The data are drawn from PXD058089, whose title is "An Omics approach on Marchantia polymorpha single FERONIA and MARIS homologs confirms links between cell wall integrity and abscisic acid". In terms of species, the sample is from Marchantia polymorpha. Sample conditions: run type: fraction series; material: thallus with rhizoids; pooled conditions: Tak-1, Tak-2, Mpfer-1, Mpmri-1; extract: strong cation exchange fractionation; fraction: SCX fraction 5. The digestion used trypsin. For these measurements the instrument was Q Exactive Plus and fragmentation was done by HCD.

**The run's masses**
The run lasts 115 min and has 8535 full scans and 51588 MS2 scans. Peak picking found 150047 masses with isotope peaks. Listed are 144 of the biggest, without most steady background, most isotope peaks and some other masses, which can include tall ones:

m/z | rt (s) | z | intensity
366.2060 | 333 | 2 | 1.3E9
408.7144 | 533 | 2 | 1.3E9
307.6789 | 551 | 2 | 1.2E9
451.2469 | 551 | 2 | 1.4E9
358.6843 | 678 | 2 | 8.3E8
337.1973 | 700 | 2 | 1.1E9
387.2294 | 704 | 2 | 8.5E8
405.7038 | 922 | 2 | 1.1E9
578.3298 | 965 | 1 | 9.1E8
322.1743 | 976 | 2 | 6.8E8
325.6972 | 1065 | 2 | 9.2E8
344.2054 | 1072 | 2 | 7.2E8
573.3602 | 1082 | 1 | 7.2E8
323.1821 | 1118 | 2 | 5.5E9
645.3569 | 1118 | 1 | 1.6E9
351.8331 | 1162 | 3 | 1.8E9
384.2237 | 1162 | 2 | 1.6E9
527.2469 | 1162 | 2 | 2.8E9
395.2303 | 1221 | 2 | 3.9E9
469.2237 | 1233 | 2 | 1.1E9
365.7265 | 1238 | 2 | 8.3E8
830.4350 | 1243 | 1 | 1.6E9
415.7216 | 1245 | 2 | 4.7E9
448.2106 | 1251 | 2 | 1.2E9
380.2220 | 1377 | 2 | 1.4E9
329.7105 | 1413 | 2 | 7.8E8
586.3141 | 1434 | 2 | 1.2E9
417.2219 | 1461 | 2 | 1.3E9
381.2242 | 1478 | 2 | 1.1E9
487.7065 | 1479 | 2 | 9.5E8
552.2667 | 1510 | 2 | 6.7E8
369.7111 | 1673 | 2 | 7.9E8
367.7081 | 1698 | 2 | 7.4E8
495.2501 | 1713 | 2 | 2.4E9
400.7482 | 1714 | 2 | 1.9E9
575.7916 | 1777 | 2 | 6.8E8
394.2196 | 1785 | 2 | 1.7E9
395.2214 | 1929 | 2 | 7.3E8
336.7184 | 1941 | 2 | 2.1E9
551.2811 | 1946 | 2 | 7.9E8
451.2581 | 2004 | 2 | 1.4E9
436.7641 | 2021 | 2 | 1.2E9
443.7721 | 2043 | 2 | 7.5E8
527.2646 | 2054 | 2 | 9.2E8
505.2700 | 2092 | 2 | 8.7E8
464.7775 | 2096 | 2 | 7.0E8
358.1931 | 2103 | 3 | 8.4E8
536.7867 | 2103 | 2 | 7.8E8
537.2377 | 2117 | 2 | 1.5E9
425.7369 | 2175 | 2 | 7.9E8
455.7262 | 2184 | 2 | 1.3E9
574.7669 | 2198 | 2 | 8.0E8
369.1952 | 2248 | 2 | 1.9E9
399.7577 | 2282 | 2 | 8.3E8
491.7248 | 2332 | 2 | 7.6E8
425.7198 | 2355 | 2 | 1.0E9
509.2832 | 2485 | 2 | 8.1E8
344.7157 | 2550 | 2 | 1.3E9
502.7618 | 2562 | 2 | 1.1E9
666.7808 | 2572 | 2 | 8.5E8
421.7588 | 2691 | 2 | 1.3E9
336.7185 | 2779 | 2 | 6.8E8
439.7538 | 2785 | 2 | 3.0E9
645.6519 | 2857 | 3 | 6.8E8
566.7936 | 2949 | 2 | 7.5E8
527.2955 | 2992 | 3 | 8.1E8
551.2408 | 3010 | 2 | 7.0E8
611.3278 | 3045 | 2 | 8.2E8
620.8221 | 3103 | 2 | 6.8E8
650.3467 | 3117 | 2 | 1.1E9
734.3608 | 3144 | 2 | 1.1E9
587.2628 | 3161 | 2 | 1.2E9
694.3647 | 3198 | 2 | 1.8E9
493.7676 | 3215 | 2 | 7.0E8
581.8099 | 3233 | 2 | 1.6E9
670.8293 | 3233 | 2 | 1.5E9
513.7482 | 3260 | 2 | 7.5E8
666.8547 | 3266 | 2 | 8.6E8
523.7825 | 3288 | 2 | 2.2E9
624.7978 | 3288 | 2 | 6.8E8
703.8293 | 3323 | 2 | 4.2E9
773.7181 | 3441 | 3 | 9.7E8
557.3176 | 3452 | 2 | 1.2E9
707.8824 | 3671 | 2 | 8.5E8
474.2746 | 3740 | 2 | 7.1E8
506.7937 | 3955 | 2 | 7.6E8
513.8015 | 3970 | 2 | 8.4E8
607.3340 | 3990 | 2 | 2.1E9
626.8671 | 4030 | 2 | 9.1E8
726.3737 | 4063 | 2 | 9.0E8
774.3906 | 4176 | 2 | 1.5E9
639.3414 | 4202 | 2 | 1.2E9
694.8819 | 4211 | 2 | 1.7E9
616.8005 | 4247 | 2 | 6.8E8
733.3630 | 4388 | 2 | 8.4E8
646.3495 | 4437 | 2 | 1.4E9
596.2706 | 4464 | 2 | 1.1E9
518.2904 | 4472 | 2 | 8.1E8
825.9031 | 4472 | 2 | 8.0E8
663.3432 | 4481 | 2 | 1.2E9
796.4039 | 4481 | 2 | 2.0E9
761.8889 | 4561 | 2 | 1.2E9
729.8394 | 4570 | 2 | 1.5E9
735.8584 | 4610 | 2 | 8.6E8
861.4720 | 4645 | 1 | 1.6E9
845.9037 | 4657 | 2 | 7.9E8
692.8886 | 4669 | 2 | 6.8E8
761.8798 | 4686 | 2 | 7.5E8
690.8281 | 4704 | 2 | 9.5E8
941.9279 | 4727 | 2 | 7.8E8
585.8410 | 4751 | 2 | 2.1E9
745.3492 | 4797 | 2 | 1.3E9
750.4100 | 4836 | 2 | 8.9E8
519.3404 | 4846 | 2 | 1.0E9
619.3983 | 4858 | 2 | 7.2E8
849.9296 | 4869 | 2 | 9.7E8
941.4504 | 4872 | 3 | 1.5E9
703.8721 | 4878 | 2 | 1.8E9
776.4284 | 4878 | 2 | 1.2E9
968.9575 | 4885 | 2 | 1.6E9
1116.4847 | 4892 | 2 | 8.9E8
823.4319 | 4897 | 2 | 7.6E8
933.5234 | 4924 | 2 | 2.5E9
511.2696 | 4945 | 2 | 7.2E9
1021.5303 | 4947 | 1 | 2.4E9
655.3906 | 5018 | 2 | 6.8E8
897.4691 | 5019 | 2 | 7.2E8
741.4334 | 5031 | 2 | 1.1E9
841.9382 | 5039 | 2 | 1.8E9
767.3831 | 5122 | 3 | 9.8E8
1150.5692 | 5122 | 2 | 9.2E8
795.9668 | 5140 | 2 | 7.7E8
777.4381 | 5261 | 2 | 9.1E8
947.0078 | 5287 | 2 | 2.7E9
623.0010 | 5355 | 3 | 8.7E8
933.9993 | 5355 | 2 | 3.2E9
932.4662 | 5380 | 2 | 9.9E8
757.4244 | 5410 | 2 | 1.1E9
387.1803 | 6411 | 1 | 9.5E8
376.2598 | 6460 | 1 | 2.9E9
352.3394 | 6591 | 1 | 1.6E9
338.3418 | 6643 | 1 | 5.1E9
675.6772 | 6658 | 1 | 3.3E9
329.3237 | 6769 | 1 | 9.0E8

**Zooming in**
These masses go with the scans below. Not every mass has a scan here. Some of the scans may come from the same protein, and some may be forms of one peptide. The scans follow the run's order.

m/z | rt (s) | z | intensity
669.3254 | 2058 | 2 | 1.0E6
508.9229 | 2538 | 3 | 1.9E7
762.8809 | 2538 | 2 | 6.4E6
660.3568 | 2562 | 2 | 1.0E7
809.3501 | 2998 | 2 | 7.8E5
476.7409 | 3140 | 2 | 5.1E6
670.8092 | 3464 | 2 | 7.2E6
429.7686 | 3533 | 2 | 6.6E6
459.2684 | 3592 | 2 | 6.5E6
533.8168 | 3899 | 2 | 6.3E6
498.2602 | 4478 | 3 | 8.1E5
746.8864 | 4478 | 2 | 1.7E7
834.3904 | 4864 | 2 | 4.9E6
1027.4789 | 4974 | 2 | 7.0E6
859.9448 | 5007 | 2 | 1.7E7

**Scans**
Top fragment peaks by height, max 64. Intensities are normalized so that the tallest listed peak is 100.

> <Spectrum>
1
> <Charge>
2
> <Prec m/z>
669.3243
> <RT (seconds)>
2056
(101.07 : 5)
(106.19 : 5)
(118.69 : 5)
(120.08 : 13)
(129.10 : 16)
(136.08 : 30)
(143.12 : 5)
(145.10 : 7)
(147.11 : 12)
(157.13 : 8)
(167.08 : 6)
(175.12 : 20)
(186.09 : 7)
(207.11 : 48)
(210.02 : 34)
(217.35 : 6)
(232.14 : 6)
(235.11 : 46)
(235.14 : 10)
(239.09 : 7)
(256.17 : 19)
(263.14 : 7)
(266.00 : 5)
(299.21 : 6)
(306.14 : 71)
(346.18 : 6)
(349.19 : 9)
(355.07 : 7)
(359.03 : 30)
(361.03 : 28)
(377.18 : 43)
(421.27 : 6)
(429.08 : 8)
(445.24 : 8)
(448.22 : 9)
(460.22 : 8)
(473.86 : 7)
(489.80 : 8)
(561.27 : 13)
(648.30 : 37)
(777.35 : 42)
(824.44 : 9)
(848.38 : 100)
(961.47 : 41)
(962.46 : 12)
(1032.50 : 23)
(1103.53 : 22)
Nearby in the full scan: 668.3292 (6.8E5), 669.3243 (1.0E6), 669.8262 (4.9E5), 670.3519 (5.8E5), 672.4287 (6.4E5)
Shortlist: {"AYAAIAESTNNGR": 0.99}
Annotated peaks: 136.08 imm. Y, 175.12 y1, 207.11 a2, 232.14 y2, 235.11 b2, 256.17 int AAI, 306.14 b3, 346.18 y3, 349.19 a4, 377.18 b4, 561.27 y5, 648.30 y6, 777.35 y7, 848.38 y8, 961.47 y9, 1032.50 y10

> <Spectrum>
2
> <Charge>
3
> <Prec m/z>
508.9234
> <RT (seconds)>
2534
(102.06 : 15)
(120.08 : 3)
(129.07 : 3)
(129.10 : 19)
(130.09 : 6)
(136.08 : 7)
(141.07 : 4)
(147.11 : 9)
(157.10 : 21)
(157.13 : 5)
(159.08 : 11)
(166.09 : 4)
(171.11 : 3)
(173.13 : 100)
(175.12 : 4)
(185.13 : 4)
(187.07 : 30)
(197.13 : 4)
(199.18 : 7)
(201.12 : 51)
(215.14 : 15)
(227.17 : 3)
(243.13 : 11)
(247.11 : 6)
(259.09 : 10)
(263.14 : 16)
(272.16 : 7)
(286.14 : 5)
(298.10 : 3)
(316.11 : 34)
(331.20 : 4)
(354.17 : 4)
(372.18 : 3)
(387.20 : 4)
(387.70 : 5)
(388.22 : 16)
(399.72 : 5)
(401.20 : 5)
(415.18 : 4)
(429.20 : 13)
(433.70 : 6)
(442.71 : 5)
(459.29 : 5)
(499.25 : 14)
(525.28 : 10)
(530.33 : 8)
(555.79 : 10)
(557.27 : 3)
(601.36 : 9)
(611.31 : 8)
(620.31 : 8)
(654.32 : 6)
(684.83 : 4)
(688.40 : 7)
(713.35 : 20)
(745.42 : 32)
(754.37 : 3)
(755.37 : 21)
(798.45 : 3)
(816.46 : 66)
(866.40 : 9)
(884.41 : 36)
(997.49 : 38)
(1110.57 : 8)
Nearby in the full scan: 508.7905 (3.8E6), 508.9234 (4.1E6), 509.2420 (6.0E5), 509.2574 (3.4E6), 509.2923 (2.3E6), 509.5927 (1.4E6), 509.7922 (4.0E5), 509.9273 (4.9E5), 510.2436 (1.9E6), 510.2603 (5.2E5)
Shortlist: {"VGEEIIETEHGPSK": 0.99}
Annotated peaks: 102.06 imm. E, 129.10 a2, 130.09 y1-17, 147.11 y1, 157.10 b2, 263.14 y5^2, 286.14 b3, 298.10 int GEE-18, 316.11 int GEE, 331.20 y3, 354.17 int EEI-18, 372.18 int EEI, 388.22 y4, 415.18 b4, 429.20 int GEEI, 433.70 y8-18^2, 442.71 y8^2, 499.25 y9^2, 525.28 y5, 555.79 y10^2, 611.31 y11-18^2, 620.31 y11^2, 654.32 y6, 684.83 y12^2, 713.35 y13^2, 755.37 y7, 866.40 y8-18, 884.41 y8, 997.49 y9, 1110.57 y10
Apparently also in the isolation window: SLAGSAAAGALK, charge 2, m/z 508.79; its peaks: 201.12 b2, 272.16 b3, 459.29 y5, 530.33 y6, 601.36 y7, 688.40 y8, 745.42 y9, 816.46 y10

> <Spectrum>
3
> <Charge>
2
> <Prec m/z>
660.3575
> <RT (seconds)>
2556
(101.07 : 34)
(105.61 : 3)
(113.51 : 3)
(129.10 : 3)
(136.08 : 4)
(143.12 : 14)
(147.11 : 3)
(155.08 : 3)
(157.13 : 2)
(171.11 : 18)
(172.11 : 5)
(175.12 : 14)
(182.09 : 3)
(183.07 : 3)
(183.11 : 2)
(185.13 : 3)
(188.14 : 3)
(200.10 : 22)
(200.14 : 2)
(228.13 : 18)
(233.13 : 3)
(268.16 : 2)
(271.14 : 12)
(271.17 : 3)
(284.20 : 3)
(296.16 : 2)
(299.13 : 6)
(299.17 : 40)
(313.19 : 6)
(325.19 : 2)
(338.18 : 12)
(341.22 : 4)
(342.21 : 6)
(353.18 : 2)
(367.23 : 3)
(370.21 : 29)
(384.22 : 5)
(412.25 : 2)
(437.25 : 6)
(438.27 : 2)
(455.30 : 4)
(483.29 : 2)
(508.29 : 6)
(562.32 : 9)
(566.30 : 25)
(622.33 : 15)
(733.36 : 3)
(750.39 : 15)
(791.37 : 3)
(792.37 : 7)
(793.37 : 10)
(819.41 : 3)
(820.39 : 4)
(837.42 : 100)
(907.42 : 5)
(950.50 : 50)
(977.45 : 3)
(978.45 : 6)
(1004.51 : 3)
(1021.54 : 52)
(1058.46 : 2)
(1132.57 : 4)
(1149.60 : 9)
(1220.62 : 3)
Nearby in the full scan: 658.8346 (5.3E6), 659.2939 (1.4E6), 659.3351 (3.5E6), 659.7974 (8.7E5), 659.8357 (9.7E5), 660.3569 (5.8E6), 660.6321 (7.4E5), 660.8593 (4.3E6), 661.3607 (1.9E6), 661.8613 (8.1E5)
Shortlist: {"VAQAISQNAVYR": 0.99}
Annotated peaks: 101.07 imm. Q, 136.08 imm. Y, 143.12 a2, 157.13 int AI-28, 171.11 b2, 172.11 int AQ-28, 175.12 y1, 185.13 int AI, 200.10 int AQ, 271.14 int AQA, 271.17 a3, 299.17 b3, 313.19 int QAI, 338.18 y2, 342.21 a4, 353.18 b4-17, 370.21 b4, 384.22 int AQAI, 437.25 y3, 455.30 a5, 483.29 b5, 508.29 y4, 566.30 y10-18^2, 622.33 y5, 733.36 y6-17, 750.39 y6, 819.41 y7-18, 820.39 y7-17, 837.42 y7, 950.50 y8, 1004.51 y9-17, 1021.54 y9, 1132.57 y10-17, 1149.60 y10, 1220.62 y11

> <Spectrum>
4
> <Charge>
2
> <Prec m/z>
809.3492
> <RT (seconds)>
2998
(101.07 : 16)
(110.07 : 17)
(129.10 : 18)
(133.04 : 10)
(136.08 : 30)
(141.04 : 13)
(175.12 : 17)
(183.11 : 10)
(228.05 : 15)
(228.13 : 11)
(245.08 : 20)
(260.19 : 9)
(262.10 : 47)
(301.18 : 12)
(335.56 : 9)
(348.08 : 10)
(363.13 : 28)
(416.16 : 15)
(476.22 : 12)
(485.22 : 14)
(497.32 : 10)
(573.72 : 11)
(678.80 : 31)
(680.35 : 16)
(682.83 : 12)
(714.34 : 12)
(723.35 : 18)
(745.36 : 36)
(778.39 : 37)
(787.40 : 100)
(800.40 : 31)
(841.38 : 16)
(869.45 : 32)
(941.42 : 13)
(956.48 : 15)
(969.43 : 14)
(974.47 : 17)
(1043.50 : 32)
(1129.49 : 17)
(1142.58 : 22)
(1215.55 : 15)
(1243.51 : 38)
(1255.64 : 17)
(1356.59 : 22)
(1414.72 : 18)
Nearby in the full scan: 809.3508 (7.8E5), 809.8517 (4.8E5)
Shortlist: {"YDHPSLQQC(cam)NINE": 0.70}
Annotated peaks: 101.07 imm. Q, 110.07 imm. H, 133.04 imm. C(cam), 136.08 imm. Y, 245.08 y2-17, 262.10 y2, 416.16 b3, 476.22 b8-18^2, 485.22 b8^2, 678.80 b11^2, 841.38 b7, 969.43 b8, 1129.49 b9, 1243.51 b10, 1356.59 b11

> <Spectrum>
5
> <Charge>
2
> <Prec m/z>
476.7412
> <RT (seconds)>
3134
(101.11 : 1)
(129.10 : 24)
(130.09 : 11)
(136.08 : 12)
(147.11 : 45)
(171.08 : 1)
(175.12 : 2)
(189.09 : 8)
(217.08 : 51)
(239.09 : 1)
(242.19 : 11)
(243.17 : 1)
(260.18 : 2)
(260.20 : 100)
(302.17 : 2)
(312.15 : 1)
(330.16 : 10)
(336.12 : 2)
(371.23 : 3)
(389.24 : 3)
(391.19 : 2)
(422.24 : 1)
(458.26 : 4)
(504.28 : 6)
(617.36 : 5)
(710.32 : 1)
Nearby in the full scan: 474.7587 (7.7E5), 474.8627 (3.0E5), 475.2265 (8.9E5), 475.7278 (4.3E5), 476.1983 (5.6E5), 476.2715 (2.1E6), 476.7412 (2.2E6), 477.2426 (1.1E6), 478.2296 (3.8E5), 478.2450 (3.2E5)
Shortlist: {"REYDELK": 0.85}
Annotated peaks: 101.11 imm. K, 129.10 y1-18, 130.09 y1-17, 136.08 imm. Y, 147.11 y1, 242.19 y2-18, 243.17 y2-17, 260.20 y2, 371.23 y3-18, 389.24 y3, 504.28 y4

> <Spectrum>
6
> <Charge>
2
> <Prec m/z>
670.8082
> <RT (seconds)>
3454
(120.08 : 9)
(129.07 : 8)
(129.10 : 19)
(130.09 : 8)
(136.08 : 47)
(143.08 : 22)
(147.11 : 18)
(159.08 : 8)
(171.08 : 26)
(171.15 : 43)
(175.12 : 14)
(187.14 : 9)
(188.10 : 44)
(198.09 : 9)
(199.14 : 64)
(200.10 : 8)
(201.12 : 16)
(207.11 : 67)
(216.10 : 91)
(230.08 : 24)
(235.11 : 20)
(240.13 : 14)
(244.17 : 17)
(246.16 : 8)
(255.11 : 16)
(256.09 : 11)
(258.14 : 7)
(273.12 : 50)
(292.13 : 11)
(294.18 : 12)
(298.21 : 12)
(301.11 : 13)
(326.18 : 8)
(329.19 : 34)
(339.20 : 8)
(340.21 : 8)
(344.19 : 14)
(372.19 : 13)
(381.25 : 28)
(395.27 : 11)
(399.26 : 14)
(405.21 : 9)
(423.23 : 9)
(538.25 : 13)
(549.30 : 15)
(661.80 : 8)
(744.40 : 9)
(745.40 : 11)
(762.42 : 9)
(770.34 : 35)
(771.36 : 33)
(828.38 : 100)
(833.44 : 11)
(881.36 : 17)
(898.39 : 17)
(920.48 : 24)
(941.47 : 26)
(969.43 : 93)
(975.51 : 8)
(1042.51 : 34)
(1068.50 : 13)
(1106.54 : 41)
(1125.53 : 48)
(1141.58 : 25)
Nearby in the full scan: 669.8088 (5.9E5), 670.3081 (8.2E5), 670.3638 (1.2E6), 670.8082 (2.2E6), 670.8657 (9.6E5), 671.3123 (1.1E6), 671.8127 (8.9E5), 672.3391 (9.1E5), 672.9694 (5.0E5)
Shortlist: {"NTGVAQTMDEFK": 0.99}
Annotated peaks: 120.08 imm. F, 129.10 y1-18, 130.09 y1-17, 147.11 y1, 188.10 a2, 198.09 b2-18, 216.10 b2, 240.13 int TGV-18, 255.11 b3-18, 256.09 b3-17, 258.14 int TGV, 273.12 b3, 294.18 y2, 344.19 a4, 372.19 b4, 405.21 y3-18, 423.23 y3, 538.25 y4, 661.80 parent-18^2, 770.34 y6, 881.36 y7-17, 898.39 y7, 969.43 y8, 1068.50 y9, 1125.53 y10
Apparently also in the isolation window: VVVTIGPTEDGPR, charge 2, m/z 670.37; its peaks: 175.12 y1, 199.14 b2, 298.21 b3, 329.19 y3, 399.26 b4, 771.36 y7, 828.38 y8, 941.47 y9, 1042.51 y10, 1141.58 y11

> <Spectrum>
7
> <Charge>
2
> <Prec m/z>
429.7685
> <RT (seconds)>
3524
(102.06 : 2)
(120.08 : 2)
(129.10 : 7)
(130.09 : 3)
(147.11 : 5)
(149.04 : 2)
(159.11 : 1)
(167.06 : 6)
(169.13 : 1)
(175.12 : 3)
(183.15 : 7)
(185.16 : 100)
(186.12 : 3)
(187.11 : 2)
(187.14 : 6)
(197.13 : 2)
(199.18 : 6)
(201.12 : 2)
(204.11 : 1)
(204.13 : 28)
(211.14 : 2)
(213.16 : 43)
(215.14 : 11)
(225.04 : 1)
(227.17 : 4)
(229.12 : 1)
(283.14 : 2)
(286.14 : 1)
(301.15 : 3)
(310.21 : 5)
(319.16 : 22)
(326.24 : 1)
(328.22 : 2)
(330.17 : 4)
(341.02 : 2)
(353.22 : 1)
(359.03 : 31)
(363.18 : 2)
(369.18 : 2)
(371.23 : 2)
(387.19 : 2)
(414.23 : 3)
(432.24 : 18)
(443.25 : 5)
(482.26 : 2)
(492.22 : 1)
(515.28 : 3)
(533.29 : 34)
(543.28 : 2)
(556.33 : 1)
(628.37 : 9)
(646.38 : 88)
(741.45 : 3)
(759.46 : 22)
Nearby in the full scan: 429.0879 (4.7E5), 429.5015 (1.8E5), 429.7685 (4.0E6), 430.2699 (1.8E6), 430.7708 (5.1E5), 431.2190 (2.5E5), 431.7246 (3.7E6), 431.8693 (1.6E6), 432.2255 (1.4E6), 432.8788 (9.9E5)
Shortlist: {"VLLTLDGK": 0.99}
Annotated peaks: 129.10 y1-18, 130.09 y1-17, 147.11 y1, 185.16 a2, 186.12 y2-18, 187.11 y2-17, 187.14 int LT-28, 197.13 int LT-18, 199.18 int LL-28, 201.12 int LD-28, 204.13 y2, 213.16 b2, 215.14 int LT, 227.17 int LL, 229.12 int LD, 286.14 int LDG, 301.15 y3-18, 310.21 int LLT-18, 319.16 y3, 326.24 b3, 328.22 int LLT, 330.17 int TLD, 371.23 y7-18^2, 387.19 int TLDG, 414.23 y4-18, 432.24 y4, 443.25 int LTLD, 515.28 y5-18, 533.29 y5, 628.37 y6-18, 646.38 y6, 741.45 y7-18, 759.46 y7

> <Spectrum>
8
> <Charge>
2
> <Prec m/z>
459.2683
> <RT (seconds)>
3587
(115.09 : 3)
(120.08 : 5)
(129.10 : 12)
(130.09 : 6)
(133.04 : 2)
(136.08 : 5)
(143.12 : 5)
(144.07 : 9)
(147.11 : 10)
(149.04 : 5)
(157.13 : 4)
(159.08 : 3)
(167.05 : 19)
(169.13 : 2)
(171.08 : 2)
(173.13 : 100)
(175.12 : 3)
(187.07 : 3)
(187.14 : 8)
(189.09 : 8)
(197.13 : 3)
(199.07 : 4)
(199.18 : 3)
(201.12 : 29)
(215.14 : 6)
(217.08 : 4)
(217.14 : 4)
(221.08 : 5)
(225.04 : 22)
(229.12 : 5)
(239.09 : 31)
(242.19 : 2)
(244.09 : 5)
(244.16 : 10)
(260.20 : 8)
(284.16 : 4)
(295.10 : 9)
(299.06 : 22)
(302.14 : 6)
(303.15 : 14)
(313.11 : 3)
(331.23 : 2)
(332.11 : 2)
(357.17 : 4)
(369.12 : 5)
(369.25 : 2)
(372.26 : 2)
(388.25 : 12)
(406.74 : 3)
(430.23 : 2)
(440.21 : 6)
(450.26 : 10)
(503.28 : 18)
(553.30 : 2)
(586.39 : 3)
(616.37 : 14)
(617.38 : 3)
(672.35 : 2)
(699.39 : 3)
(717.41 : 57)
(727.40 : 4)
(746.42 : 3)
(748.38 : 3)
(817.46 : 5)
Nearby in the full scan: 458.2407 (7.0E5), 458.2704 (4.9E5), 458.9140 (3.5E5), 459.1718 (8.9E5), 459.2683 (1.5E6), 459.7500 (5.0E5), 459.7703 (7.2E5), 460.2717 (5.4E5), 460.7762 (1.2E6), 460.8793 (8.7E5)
Shortlist: {"SLTLDGALK": 0.99}
Annotated peaks: 129.10 y1-18, 130.09 y1-17, 147.11 y1, 173.13 a2, 187.14 int LT-28, 197.13 int LT-18, 201.12 b2, 215.14 int LT, 229.12 int LD, 242.19 y2-18, 244.09 int DGA, 260.20 y2, 284.16 b3-18, 331.23 y3, 357.17 int LDGA, 388.25 y4, 406.74 y8-18^2, 450.26 parent-18^2, 503.28 y5, 616.37 y6, 699.39 y7-18, 717.41 y7

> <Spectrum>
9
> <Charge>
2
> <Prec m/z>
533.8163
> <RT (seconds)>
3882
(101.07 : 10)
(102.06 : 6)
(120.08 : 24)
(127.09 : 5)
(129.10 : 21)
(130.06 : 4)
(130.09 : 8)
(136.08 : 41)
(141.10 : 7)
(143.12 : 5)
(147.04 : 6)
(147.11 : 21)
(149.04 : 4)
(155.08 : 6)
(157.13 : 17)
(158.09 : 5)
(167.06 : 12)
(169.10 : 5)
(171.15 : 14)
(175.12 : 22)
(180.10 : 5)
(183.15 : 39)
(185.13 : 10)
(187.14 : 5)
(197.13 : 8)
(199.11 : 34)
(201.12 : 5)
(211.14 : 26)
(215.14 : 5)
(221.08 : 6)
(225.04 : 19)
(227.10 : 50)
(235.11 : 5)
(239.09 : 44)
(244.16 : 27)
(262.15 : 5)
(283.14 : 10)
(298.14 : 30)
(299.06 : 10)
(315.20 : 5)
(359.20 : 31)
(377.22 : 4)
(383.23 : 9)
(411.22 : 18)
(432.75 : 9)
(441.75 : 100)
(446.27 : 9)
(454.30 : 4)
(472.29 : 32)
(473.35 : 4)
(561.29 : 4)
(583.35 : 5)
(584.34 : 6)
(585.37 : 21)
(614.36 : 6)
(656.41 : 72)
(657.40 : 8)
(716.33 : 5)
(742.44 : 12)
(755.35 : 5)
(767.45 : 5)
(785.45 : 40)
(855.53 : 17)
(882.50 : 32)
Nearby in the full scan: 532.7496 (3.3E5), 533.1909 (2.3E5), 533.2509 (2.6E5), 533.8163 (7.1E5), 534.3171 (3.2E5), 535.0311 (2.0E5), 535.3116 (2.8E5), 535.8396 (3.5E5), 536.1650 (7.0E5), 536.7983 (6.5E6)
Shortlist: {"LAPEAILPSR": 0.99}
Annotated peaks: 102.06 imm. E, 157.13 a2, 158.09 y1-17, 175.12 y1, 185.13 b2, 262.15 y2, 298.14 int APE, 359.20 y3, 383.23 a4, 411.22 b4, 432.75 y8-18^2, 441.75 y8^2, 472.29 y4, 585.37 y5, 656.41 y6, 785.45 y7, 882.50 y8

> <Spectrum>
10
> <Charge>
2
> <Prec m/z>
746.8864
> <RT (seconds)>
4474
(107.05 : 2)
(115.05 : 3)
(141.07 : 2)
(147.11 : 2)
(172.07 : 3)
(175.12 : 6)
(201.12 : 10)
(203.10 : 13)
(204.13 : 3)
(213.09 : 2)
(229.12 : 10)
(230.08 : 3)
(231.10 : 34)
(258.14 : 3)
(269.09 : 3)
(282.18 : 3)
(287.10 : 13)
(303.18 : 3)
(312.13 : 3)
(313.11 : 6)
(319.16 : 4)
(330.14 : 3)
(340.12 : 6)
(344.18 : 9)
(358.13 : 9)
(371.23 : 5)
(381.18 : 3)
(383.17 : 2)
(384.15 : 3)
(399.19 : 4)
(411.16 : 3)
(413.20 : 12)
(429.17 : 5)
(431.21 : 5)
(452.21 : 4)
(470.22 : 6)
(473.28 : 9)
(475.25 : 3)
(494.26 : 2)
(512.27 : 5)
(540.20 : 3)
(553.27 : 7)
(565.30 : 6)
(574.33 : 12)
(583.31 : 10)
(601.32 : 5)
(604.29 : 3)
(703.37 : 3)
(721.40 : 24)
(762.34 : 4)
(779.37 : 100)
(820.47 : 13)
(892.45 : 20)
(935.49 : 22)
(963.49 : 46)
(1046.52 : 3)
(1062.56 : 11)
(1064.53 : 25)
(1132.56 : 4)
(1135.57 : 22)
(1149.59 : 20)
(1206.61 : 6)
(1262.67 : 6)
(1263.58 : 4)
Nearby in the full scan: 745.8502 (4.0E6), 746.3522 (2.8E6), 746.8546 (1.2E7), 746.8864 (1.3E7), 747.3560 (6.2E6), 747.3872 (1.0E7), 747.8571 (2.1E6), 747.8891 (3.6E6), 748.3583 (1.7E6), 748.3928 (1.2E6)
Shortlist: {"TELSVAIPEGTYGR": 0.99}
Annotated peaks: 175.12 y1, 201.12 int LS, 203.10 a2, 213.09 b2-18, 231.10 b2, 258.14 int SVA, 282.18 int AIP, 344.18 b3, 371.23 int LSVA, 413.20 b4-18, 431.21 b4, 512.27 b5-18, 553.27 y5, 583.31 b6-18, 601.32 b6, 762.34 y7-17, 779.37 y7, 892.45 y8, 963.49 y9, 1062.56 y10, 1132.56 y11-17, 1149.59 y11, 1262.67 y12

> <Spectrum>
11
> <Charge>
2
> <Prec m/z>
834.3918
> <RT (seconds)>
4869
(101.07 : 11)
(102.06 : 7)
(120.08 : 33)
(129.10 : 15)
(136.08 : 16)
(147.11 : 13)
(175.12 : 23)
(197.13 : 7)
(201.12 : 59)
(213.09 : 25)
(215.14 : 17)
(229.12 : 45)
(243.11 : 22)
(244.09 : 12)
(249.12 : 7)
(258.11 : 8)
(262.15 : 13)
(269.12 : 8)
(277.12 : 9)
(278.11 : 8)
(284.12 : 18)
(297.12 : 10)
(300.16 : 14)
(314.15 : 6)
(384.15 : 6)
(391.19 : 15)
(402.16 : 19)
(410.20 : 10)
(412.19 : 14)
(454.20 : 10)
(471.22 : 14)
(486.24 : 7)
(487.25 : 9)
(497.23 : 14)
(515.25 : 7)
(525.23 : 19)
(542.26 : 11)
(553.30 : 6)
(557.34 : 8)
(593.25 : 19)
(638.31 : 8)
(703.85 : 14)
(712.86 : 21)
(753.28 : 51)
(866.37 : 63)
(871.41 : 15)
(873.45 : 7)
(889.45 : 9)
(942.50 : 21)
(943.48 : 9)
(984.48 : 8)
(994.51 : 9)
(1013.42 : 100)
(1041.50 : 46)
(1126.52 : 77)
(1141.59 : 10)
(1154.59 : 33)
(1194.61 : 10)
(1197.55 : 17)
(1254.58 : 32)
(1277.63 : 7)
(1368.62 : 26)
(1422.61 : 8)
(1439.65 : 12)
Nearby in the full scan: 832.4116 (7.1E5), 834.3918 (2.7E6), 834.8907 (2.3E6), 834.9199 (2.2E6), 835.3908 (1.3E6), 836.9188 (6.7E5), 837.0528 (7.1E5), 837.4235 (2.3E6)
Shortlist: {"DIANGALFLC(cam)SDESR": 0.99}
Annotated peaks: 102.06 imm. E, 120.08 imm. F, 175.12 y1, 201.12 a2, 229.12 b2, 243.11 int ANG, 262.15 y2, 300.16 b3, 314.15 int ANGA, 391.19 y3, 454.20 b5-17, 471.22 b5, 525.23 b6-17, 542.26 b6, 593.25 y5, 638.31 b7-17, 753.28 y6, 866.37 y7, 1126.52 y9, 1197.55 y10, 1254.58 y11, 1368.62 y12, 1439.65 y13

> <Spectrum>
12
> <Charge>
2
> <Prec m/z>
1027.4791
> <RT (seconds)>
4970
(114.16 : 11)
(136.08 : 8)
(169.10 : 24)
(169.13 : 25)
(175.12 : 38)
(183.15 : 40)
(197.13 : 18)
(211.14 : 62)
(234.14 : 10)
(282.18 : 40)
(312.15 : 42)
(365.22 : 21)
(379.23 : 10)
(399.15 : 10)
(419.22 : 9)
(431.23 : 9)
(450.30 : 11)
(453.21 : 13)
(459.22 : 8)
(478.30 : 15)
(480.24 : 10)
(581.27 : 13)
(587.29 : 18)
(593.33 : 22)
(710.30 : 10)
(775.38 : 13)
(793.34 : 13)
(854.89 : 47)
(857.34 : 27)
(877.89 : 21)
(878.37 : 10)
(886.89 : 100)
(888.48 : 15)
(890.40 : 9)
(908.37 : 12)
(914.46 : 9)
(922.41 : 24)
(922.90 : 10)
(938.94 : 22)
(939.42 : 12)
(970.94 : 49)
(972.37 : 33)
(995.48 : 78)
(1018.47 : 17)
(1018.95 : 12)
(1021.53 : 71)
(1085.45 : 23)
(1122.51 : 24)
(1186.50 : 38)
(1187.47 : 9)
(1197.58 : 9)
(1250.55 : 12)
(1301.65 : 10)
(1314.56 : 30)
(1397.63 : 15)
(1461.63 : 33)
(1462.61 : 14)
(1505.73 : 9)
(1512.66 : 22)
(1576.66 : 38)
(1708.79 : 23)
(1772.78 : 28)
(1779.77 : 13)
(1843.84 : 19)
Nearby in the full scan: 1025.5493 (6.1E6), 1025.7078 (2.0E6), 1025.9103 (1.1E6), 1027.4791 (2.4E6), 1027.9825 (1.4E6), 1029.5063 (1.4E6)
Shortlist: {"LPAPVDFQTLDM(ox)EQYDR": 0.99}
Annotated peaks: 136.08 imm. Y, 169.10 int PA, 169.13 int PV-28, 175.12 y1, 183.15 a2, 197.13 int PV, 211.14 b2, 282.18 b3, 312.15 int PVD, 365.22 int PAPV, 379.23 b4, 450.30 a5, 453.21 y3, 459.22 int PVDF, 478.30 b5, 480.24 int PAPVD, 581.27 y4, 593.33 b6, 710.30 y5, 793.34 y6-64, 854.89 y14-64^2, 857.34 y6, 877.89 y14-18^2, 878.37 y14-17^2, 886.89 y14^2, 922.41 y15^2, 938.94 y16-64^2, 970.94 y16^2, 972.37 y7, 995.48 parent-64^2, 1018.47 parent-18^2, 1085.45 y8, 1122.51 y9-64, 1186.50 y9, 1314.56 y10, 1397.63 y11-64, 1461.63 y11, 1512.66 y12-64, 1576.66 y12, 1708.79 y14-64, 1772.78 y14

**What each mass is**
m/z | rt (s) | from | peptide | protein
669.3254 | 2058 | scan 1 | AYAAIAESTNNGR | Hexosyltransferase (A0AAF6AVE8)
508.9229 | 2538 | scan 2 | VGEEIIETEHGPSK | CN hydrolase domain-containing protein (A0A176WS86)
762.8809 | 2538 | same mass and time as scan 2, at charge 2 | VGEEIIETEHGPSK | CN hydrolase domain-containing protein (A0A176WS86)
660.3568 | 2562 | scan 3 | VAQAISQNAVYR | Uncharacterized protein (A0A176VD22)
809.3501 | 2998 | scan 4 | YDHPSLQQC(cam)NINE (uncertain) | Hexosyltransferase (A0AAF6AVE8), if the peptide is right
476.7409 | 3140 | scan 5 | REYDELK | -
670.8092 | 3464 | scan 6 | NTGVAQTMDEFK | Uncharacterized protein (A0A176VD22)
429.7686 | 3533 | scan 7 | VLLTLDGK | CN hydrolase domain-containing protein (A0A176WS86)
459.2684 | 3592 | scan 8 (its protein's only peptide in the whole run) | SLTLDGALK | U2A'/phosphoprotein 32 family A C-terminal domain-containing protein (A0A176VXP0) (rests on one peptide)
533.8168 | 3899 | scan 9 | LAPEAILPSR | Deoxyuridine 5'-triphosphate nucleotidohydrolase (A0A176WQN6)
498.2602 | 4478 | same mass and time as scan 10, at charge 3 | TELSVAIPEGTYGR | Deoxyuridine 5'-triphosphate nucleotidohydrolase (A0A176WQN6)
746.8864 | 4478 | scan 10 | TELSVAIPEGTYGR | Deoxyuridine 5'-triphosphate nucleotidohydrolase (A0A176WQN6)
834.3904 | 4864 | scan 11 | DIANGALFLC(cam)SDESR | Uncharacterized protein (A0A176VD22)
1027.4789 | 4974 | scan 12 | LPAPVDFQTLDM(ox)EQYDR | Uncharacterized protein (A0A176VD22)
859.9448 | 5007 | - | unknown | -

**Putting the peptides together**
- Scans 2 and 7: 2 peptides of CN hydrolase domain-containing protein (AXG93_4461s1350, A0A176WS86). These scans cover residues 288-301 and 358-365 of its 367 residues.
- Scans 3, 6, 11 and 12: 4 peptides of Uncharacterized protein (AXG93_313s1050, A0A176VD22). These scans cover residues 77-88, 122-138, 229-240 and 258-272 of its 291 residues.
- Scans 9 and 10: 2 peptides of Deoxyuridine 5'-triphosphate nucleotidohydrolase (AXG93_2587s1340, A0A176WQN6). These scans cover residues 132-141 and 169-182 of its 287 residues.